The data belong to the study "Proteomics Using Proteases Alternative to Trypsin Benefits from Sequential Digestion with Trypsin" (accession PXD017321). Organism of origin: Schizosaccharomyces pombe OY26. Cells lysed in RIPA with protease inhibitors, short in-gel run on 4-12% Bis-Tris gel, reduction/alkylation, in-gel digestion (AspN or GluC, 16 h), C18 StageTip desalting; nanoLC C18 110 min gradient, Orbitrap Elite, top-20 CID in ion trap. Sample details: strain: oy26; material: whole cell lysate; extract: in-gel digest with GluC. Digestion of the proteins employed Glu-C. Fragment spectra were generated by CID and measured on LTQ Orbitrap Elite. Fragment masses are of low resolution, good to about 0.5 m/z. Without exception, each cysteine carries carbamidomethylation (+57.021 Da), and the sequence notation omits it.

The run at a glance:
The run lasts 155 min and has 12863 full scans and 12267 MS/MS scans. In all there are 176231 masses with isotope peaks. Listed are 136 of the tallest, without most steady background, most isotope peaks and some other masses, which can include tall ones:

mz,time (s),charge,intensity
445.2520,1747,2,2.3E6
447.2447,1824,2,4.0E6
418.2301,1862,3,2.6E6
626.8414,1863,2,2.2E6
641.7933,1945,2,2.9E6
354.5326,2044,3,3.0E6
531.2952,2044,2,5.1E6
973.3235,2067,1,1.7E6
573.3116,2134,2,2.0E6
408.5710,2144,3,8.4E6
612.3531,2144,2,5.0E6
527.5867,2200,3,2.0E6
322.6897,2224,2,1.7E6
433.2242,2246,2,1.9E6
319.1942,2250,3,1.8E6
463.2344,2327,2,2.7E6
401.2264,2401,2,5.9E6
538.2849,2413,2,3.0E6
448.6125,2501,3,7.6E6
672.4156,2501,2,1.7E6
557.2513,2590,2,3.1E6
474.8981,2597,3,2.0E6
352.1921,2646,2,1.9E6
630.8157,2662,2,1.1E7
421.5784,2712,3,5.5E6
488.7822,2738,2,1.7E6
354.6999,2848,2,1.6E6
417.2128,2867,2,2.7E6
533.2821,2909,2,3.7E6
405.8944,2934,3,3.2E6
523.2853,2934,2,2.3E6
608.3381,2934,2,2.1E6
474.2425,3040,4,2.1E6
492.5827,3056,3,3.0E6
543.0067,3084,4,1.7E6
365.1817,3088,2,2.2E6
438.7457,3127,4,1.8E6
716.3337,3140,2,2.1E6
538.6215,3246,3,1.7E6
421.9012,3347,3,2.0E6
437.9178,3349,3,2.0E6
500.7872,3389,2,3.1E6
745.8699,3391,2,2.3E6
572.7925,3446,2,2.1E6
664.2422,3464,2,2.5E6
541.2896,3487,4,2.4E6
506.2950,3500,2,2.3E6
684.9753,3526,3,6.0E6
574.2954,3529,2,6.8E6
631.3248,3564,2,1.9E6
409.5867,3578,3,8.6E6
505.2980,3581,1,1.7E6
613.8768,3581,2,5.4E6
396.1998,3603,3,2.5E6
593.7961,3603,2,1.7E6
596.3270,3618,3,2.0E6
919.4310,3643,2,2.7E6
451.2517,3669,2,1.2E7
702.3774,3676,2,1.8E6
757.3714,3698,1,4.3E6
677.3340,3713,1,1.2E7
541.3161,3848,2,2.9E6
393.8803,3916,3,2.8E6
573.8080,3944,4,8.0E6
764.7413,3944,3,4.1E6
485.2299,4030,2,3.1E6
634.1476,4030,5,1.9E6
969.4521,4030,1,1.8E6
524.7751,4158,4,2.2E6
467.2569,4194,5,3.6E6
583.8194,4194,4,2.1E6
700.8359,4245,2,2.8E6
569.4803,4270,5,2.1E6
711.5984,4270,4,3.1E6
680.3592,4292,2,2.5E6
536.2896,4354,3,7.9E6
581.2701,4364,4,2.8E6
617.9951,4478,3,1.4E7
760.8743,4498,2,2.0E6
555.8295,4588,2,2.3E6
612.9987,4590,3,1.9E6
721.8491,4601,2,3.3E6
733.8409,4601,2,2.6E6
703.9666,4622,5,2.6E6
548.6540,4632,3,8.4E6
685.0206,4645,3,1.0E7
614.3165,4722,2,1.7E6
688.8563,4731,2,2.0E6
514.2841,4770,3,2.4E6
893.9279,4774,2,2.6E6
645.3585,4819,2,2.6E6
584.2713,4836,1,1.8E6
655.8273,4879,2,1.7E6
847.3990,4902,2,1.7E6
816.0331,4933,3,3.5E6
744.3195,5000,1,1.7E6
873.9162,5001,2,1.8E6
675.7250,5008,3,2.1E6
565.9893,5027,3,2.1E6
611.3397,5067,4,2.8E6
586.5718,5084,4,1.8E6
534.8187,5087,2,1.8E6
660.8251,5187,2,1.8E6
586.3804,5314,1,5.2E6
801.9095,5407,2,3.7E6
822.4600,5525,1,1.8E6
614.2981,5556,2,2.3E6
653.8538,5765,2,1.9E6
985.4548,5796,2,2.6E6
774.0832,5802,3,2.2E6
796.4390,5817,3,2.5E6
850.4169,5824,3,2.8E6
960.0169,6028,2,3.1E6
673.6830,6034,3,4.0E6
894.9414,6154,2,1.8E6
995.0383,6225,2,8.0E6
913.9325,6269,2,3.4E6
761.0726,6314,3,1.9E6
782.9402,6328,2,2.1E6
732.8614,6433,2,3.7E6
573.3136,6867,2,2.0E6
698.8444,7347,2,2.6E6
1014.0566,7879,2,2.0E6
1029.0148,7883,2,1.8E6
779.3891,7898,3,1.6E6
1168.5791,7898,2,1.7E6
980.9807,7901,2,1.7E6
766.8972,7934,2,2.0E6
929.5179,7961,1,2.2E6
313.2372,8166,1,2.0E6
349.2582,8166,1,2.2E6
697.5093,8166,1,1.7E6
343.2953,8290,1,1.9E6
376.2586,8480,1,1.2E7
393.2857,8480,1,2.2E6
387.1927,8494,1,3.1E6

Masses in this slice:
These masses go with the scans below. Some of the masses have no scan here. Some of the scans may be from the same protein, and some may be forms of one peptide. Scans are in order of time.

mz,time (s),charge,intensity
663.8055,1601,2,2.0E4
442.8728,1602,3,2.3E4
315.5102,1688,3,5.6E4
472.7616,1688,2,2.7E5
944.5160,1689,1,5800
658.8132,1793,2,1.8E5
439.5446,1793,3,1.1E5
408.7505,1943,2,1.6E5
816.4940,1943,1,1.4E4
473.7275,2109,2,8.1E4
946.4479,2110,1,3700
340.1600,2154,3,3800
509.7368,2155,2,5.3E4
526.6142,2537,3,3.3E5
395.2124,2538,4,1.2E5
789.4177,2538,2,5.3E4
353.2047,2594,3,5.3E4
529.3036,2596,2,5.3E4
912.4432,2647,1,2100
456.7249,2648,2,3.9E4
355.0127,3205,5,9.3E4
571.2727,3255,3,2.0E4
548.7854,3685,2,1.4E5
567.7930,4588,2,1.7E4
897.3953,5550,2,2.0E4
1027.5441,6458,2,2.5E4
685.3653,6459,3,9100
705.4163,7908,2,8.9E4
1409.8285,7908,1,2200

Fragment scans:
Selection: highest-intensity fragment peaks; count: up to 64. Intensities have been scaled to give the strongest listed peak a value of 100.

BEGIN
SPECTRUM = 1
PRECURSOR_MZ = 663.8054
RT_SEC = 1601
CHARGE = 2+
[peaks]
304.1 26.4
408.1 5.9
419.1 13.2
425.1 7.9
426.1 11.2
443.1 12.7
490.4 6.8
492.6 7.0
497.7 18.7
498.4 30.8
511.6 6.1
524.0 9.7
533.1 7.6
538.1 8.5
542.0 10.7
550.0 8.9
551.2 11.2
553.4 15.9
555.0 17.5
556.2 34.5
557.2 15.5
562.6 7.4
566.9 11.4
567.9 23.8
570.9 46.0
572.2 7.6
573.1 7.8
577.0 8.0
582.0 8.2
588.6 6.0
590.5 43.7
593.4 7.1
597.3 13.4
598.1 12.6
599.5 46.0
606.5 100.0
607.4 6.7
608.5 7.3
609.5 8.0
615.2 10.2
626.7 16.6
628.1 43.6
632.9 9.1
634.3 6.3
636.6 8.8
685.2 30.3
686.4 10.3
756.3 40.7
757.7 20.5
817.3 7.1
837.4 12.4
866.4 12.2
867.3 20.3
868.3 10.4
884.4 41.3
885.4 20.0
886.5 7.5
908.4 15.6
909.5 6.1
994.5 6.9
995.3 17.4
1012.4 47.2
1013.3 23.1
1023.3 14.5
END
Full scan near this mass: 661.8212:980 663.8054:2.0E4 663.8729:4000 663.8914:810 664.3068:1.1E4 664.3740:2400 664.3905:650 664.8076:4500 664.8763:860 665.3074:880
Shortlist:
1. DAKQQAEHDRE | 99%
Source protein: Eukaryotic translation initiation factor 3 subunit A (tif32, O74760)
Peak annotations:
mz,ion
304.1,y2
419.1,y3
425.1,b4-H2O
426.1,b4-NH3
443.1,b4
538.1,y4-H2O
556.2,y4
557.2,y4 isotope
570.9,y9++
590.5,b10++
606.5,y10++
685.2,y5
756.3,y6
867.3,y7-NH3
868.3,y7-NH3 isotope
884.4,y7
885.4,y7 isotope
908.4,b8
909.5,b8 isotope
994.5,y8-H2O
1012.4,y8
1013.3,y8 isotope
1023.3,b9

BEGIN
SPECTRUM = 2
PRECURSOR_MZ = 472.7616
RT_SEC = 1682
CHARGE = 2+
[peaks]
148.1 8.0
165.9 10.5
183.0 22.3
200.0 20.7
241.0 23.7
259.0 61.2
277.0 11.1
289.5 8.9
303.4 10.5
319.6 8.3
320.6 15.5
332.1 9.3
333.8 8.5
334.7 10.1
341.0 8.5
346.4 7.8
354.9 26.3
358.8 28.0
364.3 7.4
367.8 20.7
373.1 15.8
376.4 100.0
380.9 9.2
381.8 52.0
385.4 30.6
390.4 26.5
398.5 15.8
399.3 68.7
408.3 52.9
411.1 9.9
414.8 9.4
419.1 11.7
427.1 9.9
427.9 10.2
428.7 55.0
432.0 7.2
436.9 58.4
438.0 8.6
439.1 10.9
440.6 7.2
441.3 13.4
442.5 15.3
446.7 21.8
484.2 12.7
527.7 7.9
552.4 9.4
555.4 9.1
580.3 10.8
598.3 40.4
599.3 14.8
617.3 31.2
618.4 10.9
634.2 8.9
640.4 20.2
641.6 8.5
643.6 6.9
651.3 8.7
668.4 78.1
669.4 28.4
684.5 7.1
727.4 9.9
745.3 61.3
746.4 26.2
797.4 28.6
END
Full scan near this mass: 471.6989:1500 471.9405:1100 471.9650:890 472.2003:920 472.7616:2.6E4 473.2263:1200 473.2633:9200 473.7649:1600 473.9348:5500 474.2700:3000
Shortlist:
1. AQKRAIEE | 99%
Source protein: Eukaryotic translation initiation factor 3 subunit A (tif32, O74760)
Peak annotations:
mz,ion
148.1,y1
183.0,b2-NH3
200.0,b2
259.0,y2-H2O
277.0,y2
364.3,y6-H2O++
399.3,b7++
484.2,b4
555.4,b5
617.3,y5
618.4,y5 isotope
651.3,b6-NH3
668.4,b6
669.4,b6 isotope
727.4,y6-H2O
745.3,y6
746.4,y6 isotope
797.4,b7

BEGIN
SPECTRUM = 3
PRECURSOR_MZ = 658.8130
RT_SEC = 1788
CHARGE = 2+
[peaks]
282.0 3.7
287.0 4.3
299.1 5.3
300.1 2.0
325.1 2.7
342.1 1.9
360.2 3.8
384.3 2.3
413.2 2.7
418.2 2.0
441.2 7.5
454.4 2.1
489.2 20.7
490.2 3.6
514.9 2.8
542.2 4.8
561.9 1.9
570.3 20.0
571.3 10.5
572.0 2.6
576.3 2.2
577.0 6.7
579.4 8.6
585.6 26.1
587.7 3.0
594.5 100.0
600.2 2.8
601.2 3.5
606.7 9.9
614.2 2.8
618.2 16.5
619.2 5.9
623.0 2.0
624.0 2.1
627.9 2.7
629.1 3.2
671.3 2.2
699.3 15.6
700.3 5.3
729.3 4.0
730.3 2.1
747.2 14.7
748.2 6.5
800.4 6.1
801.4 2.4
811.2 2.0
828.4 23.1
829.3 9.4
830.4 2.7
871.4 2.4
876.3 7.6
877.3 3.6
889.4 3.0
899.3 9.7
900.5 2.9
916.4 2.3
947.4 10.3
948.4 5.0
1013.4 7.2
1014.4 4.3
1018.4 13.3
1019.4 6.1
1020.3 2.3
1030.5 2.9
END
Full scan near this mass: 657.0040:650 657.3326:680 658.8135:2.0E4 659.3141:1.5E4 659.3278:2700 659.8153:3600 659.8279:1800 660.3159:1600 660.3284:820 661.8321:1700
Shortlist:
1. AARAAEEEANRE | 99%
Source protein: Eukaryotic translation initiation factor 3 subunit A (tif32, O74760)
Peak annotations:
mz,ion
282.0,b3-NH3
287.0,y2-NH3
299.1,b3
413.2,a5
418.2,y3
441.2,b5
489.2,y4
490.2,y4 isotope
542.2,a6
570.3,b6
600.2,y5-H2O
601.2,y5-NH3
618.2,y5
619.2,y5 isotope
671.3,a7
699.3,b7
700.3,b7 isotope
729.3,y6-H2O
747.2,y6
748.2,y6 isotope
811.2,b8-NH3
828.4,b8
829.3,b8 isotope
871.4,a9
876.3,y7
877.3,y7 isotope
899.3,b9
900.5,b9 isotope
947.4,y8
948.4,y8 isotope
1013.4,b10
1014.4,b10 isotope
1018.4,y9
1019.4,y9 isotope

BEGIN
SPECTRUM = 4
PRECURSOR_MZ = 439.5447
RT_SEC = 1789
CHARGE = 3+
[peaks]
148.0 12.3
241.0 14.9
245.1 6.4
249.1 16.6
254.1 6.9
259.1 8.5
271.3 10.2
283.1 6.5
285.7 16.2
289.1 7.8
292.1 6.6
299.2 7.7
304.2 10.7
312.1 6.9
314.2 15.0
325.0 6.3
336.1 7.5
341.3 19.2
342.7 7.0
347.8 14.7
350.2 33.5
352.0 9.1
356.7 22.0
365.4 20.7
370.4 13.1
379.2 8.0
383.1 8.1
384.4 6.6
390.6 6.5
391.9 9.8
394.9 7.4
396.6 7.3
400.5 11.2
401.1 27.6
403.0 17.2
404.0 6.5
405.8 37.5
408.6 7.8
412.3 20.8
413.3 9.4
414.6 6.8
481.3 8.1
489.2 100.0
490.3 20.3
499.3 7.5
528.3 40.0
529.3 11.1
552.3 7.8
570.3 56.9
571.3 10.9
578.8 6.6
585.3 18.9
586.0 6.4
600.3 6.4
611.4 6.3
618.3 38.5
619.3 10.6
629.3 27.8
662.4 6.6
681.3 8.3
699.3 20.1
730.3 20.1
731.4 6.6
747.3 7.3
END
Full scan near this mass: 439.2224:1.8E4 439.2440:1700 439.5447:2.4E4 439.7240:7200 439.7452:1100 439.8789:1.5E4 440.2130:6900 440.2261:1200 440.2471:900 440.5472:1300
The same neutral mass as scan 3, in a different charge state and at about the same time. Shared peaks include scan 3's b3, b6, b7, y4, y5 and y6.
Shortlist:
1. AARAAEEEANRE | 95%
Source protein: Eukaryotic translation initiation factor 3 subunit A (tif32, O74760)
Peak annotations:
mz,ion
148.0,y1
245.1,y4++
271.3,a3
285.7,b6++
299.2,b3
304.2,y2
341.3,b7-H2O++
350.2,b7++
401.1,y3-NH3
405.8,b8-H2O++
489.2,y4
490.3,y4 isotope
552.3,b6-H2O
570.3,b6
571.3,b6 isotope
585.3,b11++
600.3,y5-H2O
618.3,y5
619.3,y5 isotope
681.3,b7-H2O
699.3,b7
730.3,y6-NH3
731.4,y6-NH3 isotope
747.3,y6

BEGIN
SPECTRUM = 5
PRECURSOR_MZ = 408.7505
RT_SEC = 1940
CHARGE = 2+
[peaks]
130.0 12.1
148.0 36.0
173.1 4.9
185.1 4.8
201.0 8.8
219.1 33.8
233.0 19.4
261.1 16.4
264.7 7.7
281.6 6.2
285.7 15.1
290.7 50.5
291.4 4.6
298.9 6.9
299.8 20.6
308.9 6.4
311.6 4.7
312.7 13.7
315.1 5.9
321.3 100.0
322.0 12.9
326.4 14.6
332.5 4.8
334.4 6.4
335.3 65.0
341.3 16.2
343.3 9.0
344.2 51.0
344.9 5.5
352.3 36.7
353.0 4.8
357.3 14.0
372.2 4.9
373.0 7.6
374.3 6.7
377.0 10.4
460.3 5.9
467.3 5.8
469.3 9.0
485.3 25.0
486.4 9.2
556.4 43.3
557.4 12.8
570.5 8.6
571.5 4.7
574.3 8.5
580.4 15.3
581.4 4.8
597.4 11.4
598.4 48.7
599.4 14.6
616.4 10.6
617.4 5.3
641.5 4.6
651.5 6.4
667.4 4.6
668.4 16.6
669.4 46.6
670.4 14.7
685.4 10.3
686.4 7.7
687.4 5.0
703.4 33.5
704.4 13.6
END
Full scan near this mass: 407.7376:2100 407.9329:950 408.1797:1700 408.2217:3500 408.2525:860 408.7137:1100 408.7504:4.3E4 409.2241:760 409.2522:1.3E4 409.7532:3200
Shortlist:
1. ISRKLAE | 99%
Source protein: Eukaryotic translation initiation factor 3 subunit A (tif32, O74760)
Peak annotations:
mz,ion
148.0,y1
173.1,a2
201.0,b2 or y2-H2O
219.1,y2
299.8,b5++ or y5-H2O++
315.1,y3-NH3
335.3,b6++
352.3,y6++
357.3,b3
460.3,y4
467.3,b4-H2O
485.3,b4
486.4,b4 isotope
580.4,b5-H2O
598.4,b5
616.4,y5
617.4,y5 isotope
641.5,a6
651.5,b6-H2O
669.4,b6
670.4,b6 isotope
685.4,y6-H2O
703.4,y6
704.4,y6 isotope

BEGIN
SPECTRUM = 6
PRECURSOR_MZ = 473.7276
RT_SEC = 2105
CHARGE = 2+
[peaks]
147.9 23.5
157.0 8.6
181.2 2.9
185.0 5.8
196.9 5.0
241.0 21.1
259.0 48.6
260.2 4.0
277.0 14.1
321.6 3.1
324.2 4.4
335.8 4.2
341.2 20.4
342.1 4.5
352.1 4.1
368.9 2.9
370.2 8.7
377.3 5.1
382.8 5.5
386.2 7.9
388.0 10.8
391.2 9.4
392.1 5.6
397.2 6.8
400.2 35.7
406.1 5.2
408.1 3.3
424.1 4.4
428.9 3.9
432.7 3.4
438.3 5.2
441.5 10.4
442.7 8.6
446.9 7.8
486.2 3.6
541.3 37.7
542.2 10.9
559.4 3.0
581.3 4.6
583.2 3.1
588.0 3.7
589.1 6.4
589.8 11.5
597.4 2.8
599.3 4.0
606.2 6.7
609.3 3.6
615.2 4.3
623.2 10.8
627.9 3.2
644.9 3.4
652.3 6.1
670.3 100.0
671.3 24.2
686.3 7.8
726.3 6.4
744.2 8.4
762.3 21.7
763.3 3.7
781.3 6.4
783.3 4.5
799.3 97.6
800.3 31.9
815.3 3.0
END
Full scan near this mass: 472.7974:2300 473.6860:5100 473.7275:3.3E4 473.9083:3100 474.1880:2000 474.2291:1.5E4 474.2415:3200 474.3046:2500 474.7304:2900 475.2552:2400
Shortlist:
1. AIREAEEE | 99%
Source protein: Eukaryotic translation initiation factor 3 subunit A (tif32, O74760)
Peak annotations:
mz,ion
147.9,y1
157.0,a2
185.0,b2
259.0,y2-H2O
277.0,y2
324.2,b3-NH3
341.2,b3
388.0,y3-H2O
400.2,b7++
406.1,y3
541.3,b5
542.2,b5 isotope
606.2,y5
652.3,b6-H2O
670.3,b6
671.3,b6 isotope
744.2,y6-H2O
762.3,y6
763.3,y6 isotope
781.3,b7-H2O
799.3,b7
800.3,b7 isotope

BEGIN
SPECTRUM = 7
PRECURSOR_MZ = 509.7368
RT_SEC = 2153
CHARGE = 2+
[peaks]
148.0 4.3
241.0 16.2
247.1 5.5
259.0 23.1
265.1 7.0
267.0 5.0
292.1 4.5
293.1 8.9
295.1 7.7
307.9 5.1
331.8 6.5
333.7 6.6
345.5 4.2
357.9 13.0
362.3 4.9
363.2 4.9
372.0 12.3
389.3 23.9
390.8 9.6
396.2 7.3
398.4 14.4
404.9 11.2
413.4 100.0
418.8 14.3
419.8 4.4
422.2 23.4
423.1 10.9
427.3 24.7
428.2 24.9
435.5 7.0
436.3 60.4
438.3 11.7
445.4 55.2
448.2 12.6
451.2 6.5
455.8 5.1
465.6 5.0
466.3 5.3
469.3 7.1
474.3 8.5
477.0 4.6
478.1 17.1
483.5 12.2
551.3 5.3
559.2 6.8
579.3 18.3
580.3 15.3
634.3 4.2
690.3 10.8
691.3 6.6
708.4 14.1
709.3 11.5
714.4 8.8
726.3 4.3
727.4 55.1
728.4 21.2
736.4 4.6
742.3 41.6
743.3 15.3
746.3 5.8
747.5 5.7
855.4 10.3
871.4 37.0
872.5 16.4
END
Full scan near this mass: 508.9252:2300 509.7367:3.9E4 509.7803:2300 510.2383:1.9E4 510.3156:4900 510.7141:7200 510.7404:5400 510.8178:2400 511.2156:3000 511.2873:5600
Shortlist:
1. YKRMYEE | 99%
Source protein: Probable acetyl-coenzyme A synthetase (SPCC191.02c, P78773)
Peak annotations:
mz,ion
148.0,y1
292.1,b2
422.2,y3-H2O
428.2,y6++
436.3,b6++
448.2,b3
551.3,a4
579.3,b4
727.4,y5
728.4,y5 isotope
742.3,b5
743.3,b5 isotope
855.4,y6
871.4,b6
872.5,b6 isotope

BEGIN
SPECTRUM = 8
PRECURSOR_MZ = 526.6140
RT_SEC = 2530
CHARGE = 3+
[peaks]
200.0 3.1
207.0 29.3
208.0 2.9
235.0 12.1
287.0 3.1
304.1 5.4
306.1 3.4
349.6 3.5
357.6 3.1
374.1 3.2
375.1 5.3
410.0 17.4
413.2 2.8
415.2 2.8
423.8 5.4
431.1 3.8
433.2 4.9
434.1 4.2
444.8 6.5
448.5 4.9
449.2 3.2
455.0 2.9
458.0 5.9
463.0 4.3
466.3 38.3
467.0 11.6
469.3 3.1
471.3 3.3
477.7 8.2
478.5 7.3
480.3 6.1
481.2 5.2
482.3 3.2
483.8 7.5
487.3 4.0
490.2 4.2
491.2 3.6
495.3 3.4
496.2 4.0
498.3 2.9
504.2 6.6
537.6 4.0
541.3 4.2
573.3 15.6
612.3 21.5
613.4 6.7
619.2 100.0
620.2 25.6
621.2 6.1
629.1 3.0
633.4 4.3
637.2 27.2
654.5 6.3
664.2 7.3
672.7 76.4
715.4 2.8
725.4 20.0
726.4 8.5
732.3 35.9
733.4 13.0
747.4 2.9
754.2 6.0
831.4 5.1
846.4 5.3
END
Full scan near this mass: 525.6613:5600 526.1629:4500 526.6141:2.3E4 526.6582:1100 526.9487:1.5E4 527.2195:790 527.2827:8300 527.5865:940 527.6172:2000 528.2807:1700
Shortlist:
1. AYAKAKNVIDAERE | 99%
Source protein: Eukaryotic translation initiation factor 3 subunit A (tif32, O74760)
Peak annotations:
mz,ion
207.0,a2
235.0,b2
304.1,y2
306.1,b3
433.2,y3
477.7,b13+++
504.2,y4
573.3,b11++ or y10++
619.2,y5
620.2,y5 isotope
633.4,b6
637.2,y11++
672.7,y12++
732.3,y6
733.4,y6 isotope
747.4,b7
831.4,y7
846.4,b8

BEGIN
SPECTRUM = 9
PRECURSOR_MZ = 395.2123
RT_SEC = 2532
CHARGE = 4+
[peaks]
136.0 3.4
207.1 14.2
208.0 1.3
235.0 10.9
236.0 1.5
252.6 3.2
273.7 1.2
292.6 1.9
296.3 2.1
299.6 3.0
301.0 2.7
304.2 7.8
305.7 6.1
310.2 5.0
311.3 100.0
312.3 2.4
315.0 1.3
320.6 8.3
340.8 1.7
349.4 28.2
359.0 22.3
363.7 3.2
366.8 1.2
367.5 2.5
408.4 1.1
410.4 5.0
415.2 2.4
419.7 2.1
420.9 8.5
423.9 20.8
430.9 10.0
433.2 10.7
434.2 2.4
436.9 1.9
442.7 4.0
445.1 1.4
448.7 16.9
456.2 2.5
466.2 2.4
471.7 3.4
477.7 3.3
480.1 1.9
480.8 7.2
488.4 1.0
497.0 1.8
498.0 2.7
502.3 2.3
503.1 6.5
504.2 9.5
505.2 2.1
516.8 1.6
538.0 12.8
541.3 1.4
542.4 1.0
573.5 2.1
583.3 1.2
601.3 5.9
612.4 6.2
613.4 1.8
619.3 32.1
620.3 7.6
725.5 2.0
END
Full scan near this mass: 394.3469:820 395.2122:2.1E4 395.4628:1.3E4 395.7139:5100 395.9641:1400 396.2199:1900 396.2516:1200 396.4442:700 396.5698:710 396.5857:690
The same neutral mass as scan 8, in a different charge state and at about the same time. Recurring here: scan 8's b2, y2, y3, y4 and y5.
Shortlist:
1. AYAKAKNVIDAERE | 99%
Source protein: Eukaryotic translation initiation factor 3 subunit A (tif32, O74760)
Peak annotations:
mz,ion
207.1,a2
235.0,b2
304.2,y2
310.2,y5++
320.6,b9+++
359.0,b10+++ or y9+++
423.9,b8++
433.2,y3
448.7,y12+++
504.2,y4
538.0,b10++
601.3,y5-H2O
619.3,y5
620.3,y5 isotope

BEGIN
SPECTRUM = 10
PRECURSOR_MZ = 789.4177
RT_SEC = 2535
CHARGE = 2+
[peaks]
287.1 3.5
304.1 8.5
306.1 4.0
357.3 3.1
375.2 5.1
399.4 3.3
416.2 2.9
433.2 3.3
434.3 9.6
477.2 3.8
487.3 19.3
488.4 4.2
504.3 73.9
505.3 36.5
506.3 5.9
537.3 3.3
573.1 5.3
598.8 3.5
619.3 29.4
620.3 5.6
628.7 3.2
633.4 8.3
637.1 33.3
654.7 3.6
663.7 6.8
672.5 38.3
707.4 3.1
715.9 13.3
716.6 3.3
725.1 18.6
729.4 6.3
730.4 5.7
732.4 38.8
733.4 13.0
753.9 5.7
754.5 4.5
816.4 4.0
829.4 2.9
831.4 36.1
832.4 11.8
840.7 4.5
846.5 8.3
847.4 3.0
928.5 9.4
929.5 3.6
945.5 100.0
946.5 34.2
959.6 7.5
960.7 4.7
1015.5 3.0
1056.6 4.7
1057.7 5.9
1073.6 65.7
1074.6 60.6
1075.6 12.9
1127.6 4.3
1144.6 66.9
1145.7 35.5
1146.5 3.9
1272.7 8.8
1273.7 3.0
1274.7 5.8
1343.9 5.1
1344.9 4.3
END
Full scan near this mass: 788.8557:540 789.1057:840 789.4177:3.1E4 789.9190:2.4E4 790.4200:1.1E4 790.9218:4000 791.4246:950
The same neutral mass as scan 8, at another charge and at about the same time. The peaks in common include that scan's y2, y3, y4, y5, y6, y7, y11++ and y12++.
Shortlist:
1. AYAKAKNVIDAERE | 99%
Source protein: Eukaryotic translation initiation factor 3 subunit A (tif32, O74760)
Peak annotations:
mz,ion
287.1,y2-NH3
304.1,y2
306.1,b3
433.2,y3
434.3,b4
477.2,a5
487.3,b5-H2O
504.3,y4
537.3,y9++
619.3,y5
620.3,y5 isotope
633.4,b6
637.1,y11++
672.5,y12++
715.9,b13++
729.4,b7-H2O
732.4,y6
733.4,y6 isotope
753.9,y13++
829.4,b8-NH3
831.4,y7
832.4,y7 isotope
846.5,b8
847.4,b8 isotope
928.5,y8-NH3
929.5,y8-NH3 isotope
945.5,y8
946.5,y8 isotope
959.6,b9
960.7,b9 isotope
1057.7,b10-NH3
1073.6,y9
1144.6,y10
1272.7,y11
1273.7,y11 isotope
1274.7,b12
1343.9,y12
1344.9,y12 isotope

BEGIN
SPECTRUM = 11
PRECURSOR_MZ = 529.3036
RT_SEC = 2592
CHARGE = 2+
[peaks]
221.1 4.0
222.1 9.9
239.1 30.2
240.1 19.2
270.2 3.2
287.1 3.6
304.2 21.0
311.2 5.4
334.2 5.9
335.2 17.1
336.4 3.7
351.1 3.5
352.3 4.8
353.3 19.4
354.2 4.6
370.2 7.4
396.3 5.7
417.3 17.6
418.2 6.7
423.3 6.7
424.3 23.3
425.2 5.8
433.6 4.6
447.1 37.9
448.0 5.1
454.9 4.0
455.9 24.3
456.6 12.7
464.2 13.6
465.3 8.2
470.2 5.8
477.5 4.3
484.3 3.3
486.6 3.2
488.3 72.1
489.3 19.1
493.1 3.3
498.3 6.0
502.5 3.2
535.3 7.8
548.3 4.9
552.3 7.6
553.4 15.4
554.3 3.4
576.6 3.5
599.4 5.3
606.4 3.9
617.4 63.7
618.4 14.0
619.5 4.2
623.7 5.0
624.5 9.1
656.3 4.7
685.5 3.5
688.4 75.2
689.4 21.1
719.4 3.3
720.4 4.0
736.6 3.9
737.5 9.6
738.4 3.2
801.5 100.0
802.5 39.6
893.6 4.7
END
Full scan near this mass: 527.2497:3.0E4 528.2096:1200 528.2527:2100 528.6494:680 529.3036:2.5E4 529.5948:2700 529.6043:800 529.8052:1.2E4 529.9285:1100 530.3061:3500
Shortlist:
1. QKLAEAIRE | 99%
Source protein: Eukaryotic translation initiation factor 3 subunit A (tif32, O74760)
Peak annotations:
mz,ion
239.1,b2-H2O
304.2,y2
352.3,b3-H2O
353.3,b3-NH3
354.2,b3-NH3 isotope
370.2,b3
417.3,y3
418.2,y3 isotope
423.3,b4-H2O
424.3,b4-NH3
425.2,b4-NH3 isotope
455.9,b8++
470.2,y4-H2O
488.3,y4
489.3,y4 isotope
552.3,b5-H2O
553.4,b5-NH3
554.3,b5-NH3 isotope
599.4,y5-H2O
617.4,y5
618.4,y5 isotope
624.5,b6-NH3
688.4,y6
689.4,y6 isotope
736.6,b7-H2O
737.5,b7-NH3
738.4,b7-NH3 isotope
801.5,y7
802.5,y7 isotope
893.6,b8-NH3

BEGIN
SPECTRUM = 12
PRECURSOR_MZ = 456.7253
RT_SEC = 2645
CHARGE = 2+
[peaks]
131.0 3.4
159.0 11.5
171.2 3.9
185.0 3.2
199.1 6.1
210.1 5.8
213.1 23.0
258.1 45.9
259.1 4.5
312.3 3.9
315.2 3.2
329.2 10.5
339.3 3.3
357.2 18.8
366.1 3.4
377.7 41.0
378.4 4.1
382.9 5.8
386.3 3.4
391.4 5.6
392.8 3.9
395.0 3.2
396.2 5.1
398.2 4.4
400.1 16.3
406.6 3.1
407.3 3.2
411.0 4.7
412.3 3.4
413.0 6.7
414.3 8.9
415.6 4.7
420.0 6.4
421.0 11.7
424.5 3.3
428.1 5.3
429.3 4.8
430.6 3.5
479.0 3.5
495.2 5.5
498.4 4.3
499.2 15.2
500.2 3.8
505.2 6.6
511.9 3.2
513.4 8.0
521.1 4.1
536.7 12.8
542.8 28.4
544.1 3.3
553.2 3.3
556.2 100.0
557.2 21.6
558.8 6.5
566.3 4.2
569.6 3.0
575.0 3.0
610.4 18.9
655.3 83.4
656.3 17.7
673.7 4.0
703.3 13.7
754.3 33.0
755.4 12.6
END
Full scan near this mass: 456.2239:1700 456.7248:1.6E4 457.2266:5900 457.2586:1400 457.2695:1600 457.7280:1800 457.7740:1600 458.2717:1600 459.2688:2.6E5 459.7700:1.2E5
Shortlist:
1. SAVVGVHDE | 99%
Source protein: Probable acetyl-coenzyme A synthetase (SPCC191.02c, P78773)
Peak annotations:
mz,ion
159.0,b2
258.1,b3
329.2,a4
357.2,b4
377.7,y7++
396.2,b5-H2O
400.1,y3
414.3,b5
495.2,b6-H2O
499.2,y4
500.2,y4 isotope
513.4,b6
556.2,y5
557.2,y5 isotope
655.3,y6
656.3,y6 isotope
754.3,y7
755.4,y7 isotope

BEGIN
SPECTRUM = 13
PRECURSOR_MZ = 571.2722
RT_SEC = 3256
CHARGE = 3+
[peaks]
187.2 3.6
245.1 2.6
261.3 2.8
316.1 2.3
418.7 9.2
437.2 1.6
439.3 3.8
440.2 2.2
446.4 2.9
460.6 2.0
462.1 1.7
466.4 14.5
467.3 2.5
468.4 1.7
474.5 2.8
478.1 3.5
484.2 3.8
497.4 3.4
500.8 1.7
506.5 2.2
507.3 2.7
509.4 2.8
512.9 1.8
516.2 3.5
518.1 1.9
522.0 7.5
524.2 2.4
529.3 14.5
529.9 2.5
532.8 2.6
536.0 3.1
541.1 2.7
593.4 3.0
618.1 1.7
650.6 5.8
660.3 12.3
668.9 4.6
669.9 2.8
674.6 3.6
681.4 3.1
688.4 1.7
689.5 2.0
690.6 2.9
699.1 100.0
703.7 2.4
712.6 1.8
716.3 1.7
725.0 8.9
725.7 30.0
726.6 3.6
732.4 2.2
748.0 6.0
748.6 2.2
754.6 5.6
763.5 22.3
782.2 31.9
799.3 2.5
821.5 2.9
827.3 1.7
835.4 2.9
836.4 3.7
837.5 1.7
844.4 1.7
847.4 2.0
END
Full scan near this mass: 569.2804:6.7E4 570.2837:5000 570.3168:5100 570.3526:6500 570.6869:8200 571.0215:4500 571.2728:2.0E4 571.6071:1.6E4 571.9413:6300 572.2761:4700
Shortlist:
1. ADEPNQGRYITYRE | 99%
Source protein: Probable acetyl-coenzyme A synthetase (SPCC191.02c, P78773)
Peak annotations:
mz,ion
187.2,b2
316.1,b3
466.4,y11+++
529.3,y8++
593.4,y9++
650.6,y10++
681.4,y5
699.1,y11++
763.5,y12++

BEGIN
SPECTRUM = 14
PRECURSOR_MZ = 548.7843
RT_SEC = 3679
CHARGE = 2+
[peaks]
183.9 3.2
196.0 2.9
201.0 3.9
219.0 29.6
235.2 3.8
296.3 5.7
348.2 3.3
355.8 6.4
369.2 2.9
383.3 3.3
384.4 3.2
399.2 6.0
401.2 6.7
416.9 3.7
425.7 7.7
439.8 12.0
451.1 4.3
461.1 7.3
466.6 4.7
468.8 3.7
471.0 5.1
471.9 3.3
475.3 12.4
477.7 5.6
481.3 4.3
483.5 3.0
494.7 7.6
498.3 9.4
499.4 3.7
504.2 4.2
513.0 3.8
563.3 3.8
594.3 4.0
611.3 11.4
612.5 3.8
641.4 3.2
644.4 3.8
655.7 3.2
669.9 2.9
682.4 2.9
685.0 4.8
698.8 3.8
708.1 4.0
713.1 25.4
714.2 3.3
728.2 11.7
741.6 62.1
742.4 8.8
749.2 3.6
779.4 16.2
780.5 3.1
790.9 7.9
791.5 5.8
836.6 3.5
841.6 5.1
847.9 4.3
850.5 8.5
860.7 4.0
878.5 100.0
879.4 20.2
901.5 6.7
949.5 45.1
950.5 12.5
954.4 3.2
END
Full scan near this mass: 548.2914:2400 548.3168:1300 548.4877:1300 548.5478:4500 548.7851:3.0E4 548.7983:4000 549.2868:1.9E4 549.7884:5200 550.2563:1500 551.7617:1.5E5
Shortlist:
1. AALLSHDAVAE | 99%
Source protein: Probable acetyl-coenzyme A synthetase (SPCC191.02c, P78773)
Peak annotations:
mz,ion
219.0,y2
369.2,b4
439.8,b9++
475.3,b10++
504.2,y5
728.2,y7
779.4,b8
780.5,b8 isotope
850.5,a9
878.5,b9
879.4,b9 isotope
949.5,b10
950.5,b10 isotope
954.4,y9

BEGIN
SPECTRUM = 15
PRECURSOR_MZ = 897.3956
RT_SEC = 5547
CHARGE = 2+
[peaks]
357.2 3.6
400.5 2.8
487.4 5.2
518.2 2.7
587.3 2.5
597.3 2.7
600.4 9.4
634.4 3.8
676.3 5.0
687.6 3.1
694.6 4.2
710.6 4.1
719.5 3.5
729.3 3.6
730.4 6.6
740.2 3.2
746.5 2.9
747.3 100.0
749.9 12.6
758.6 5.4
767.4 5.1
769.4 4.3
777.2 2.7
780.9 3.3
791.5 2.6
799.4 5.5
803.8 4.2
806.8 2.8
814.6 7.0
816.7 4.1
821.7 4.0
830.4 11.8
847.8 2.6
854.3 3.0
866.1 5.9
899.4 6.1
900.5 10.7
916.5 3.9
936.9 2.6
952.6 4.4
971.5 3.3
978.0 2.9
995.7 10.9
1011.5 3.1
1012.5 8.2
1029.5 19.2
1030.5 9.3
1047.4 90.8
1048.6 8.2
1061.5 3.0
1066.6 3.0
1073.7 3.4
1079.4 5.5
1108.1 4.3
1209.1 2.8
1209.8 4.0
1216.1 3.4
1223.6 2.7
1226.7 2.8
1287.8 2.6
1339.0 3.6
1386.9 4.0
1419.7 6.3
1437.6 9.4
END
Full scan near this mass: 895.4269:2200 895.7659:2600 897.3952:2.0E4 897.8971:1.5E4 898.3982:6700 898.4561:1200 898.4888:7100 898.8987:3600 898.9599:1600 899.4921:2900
Shortlist: unidentified

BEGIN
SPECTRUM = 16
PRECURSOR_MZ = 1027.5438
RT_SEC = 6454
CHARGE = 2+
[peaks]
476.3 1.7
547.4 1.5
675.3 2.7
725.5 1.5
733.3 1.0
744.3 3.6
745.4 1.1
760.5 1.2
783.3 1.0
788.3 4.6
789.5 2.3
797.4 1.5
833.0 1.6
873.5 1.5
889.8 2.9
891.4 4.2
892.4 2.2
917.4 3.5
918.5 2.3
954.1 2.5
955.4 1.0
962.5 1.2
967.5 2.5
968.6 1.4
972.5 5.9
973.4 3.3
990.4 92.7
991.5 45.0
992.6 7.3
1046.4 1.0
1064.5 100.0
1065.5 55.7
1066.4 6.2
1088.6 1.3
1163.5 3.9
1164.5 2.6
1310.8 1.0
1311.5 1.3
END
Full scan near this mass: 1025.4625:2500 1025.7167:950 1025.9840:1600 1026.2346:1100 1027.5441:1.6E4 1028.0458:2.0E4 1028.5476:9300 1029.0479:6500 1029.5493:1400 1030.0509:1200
Shortlist:
1. TKADASAVFVPPPLAAGAIEE | 90%
Source protein: Succinate--CoA ligase [ADP-forming] subunit alpha, mitochondrial (SPAC16E8.17c, O13750)
Peak annotations:
mz,ion
744.3,b8
745.4,b8 isotope
891.4,b9
892.4,b9 isotope
954.1,b20++
967.5,y10
968.6,y10 isotope
972.5,b10-H2O
990.4,b10
991.5,b10 isotope
1064.5,y11
1065.5,y11 isotope
1163.5,y12
1164.5,y12 isotope

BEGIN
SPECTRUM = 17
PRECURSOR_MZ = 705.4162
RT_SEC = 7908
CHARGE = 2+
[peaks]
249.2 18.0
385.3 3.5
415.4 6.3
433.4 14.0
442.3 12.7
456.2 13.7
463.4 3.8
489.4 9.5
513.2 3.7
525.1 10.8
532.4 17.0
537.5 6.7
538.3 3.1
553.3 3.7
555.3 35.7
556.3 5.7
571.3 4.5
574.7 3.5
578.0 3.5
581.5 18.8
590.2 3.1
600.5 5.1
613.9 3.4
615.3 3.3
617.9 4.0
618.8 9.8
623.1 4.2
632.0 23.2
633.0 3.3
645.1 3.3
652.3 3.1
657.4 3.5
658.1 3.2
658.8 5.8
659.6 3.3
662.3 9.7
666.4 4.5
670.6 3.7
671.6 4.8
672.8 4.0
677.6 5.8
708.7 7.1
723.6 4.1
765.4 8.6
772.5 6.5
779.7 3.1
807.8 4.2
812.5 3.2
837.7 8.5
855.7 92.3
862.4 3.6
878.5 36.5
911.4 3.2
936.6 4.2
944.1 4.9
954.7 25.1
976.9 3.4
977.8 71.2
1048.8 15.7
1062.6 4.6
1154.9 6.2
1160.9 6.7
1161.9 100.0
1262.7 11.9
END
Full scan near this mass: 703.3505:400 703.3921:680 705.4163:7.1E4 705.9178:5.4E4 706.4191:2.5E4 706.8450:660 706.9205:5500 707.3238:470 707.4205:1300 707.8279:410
Shortlist:
1. AIAAEVPLIVAITE | 99%
Source protein: Succinate--CoA ligase [ADP-forming] subunit alpha, mitochondrial (SPAC16E8.17c, O13750)
Peak annotations:
mz,ion
249.2,y2
415.4,y4-H2O
433.4,y4
456.2,b5
532.4,y5
537.5,b6-H2O
538.3,b6-H2O isotope
555.3,b6
556.3,b6 isotope
765.4,b8
837.7,y8-H2O
855.7,y8
878.5,b9
936.6,y9-H2O
954.7,y9
977.8,b10
1048.8,b11
1154.9,y11
1161.9,b12
1262.7,b13

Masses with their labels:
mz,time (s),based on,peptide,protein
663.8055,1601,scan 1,DAKQQAEHDRE,tif32
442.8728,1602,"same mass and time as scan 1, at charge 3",DAKQQAEHDRE,tif32
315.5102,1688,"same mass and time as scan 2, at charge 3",AQKRAIEE,tif32
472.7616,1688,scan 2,AQKRAIEE,tif32
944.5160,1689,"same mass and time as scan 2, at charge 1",AQKRAIEE,tif32
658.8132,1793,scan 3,AARAAEEEANRE,tif32
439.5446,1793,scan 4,AARAAEEEANRE,tif32
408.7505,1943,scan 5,ISRKLAE,tif32
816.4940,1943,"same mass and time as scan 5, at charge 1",ISRKLAE,tif32
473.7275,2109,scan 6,AIREAEEE,tif32
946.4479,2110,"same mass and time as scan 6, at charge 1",AIREAEEE,tif32
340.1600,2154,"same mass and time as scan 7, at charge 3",YKRMYEE,SPCC191.02c
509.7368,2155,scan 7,YKRMYEE,SPCC191.02c
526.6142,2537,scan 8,AYAKAKNVIDAERE,tif32
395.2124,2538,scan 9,AYAKAKNVIDAERE,tif32
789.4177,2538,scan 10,AYAKAKNVIDAERE,tif32
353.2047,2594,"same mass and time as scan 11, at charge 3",QKLAEAIRE,tif32
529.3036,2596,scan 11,QKLAEAIRE,tif32
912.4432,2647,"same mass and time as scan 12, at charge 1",SAVVGVHDE,SPCC191.02c
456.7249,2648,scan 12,SAVVGVHDE,SPCC191.02c
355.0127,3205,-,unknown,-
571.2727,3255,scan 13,ADEPNQGRYITYRE,SPCC191.02c
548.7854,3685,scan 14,AALLSHDAVAE,SPCC191.02c
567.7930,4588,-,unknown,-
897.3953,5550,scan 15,unknown,-
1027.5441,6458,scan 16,TKADASAVFVPPPLAAGAIEE,SPAC16E8.17c
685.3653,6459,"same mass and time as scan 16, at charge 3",TKADASAVFVPPPLAAGAIEE,SPAC16E8.17c
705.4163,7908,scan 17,AIAAEVPLIVAITE,SPAC16E8.17c
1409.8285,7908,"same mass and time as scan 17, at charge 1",AIAAEVPLIVAITE,SPAC16E8.17c

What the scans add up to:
- Scans 1, 2, 3, 4, 5, 6, 8, 9, 10 and 11: 7 peptides of Eukaryotic translation initiation factor 3 subunit A (tif32, O74760). These scans cover residues 700-710, 762-775, 784-808, 815-822 and 856-862 of its 932 residues.
- Scans 7, 12, 13 and 14: 4 peptides of Probable acetyl-coenzyme A synthetase (SPCC191.02c, P78773). These scans cover residues 35-41, 109-122 and 544-563 of its 662 residues.
- Scans 16 and 17: 2 peptides of Succinate--CoA ligase [ADP-forming] subunit alpha, mitochondrial (SPAC16E8.17c, O13750). These scans cover residues 96-130 of its 331 residues.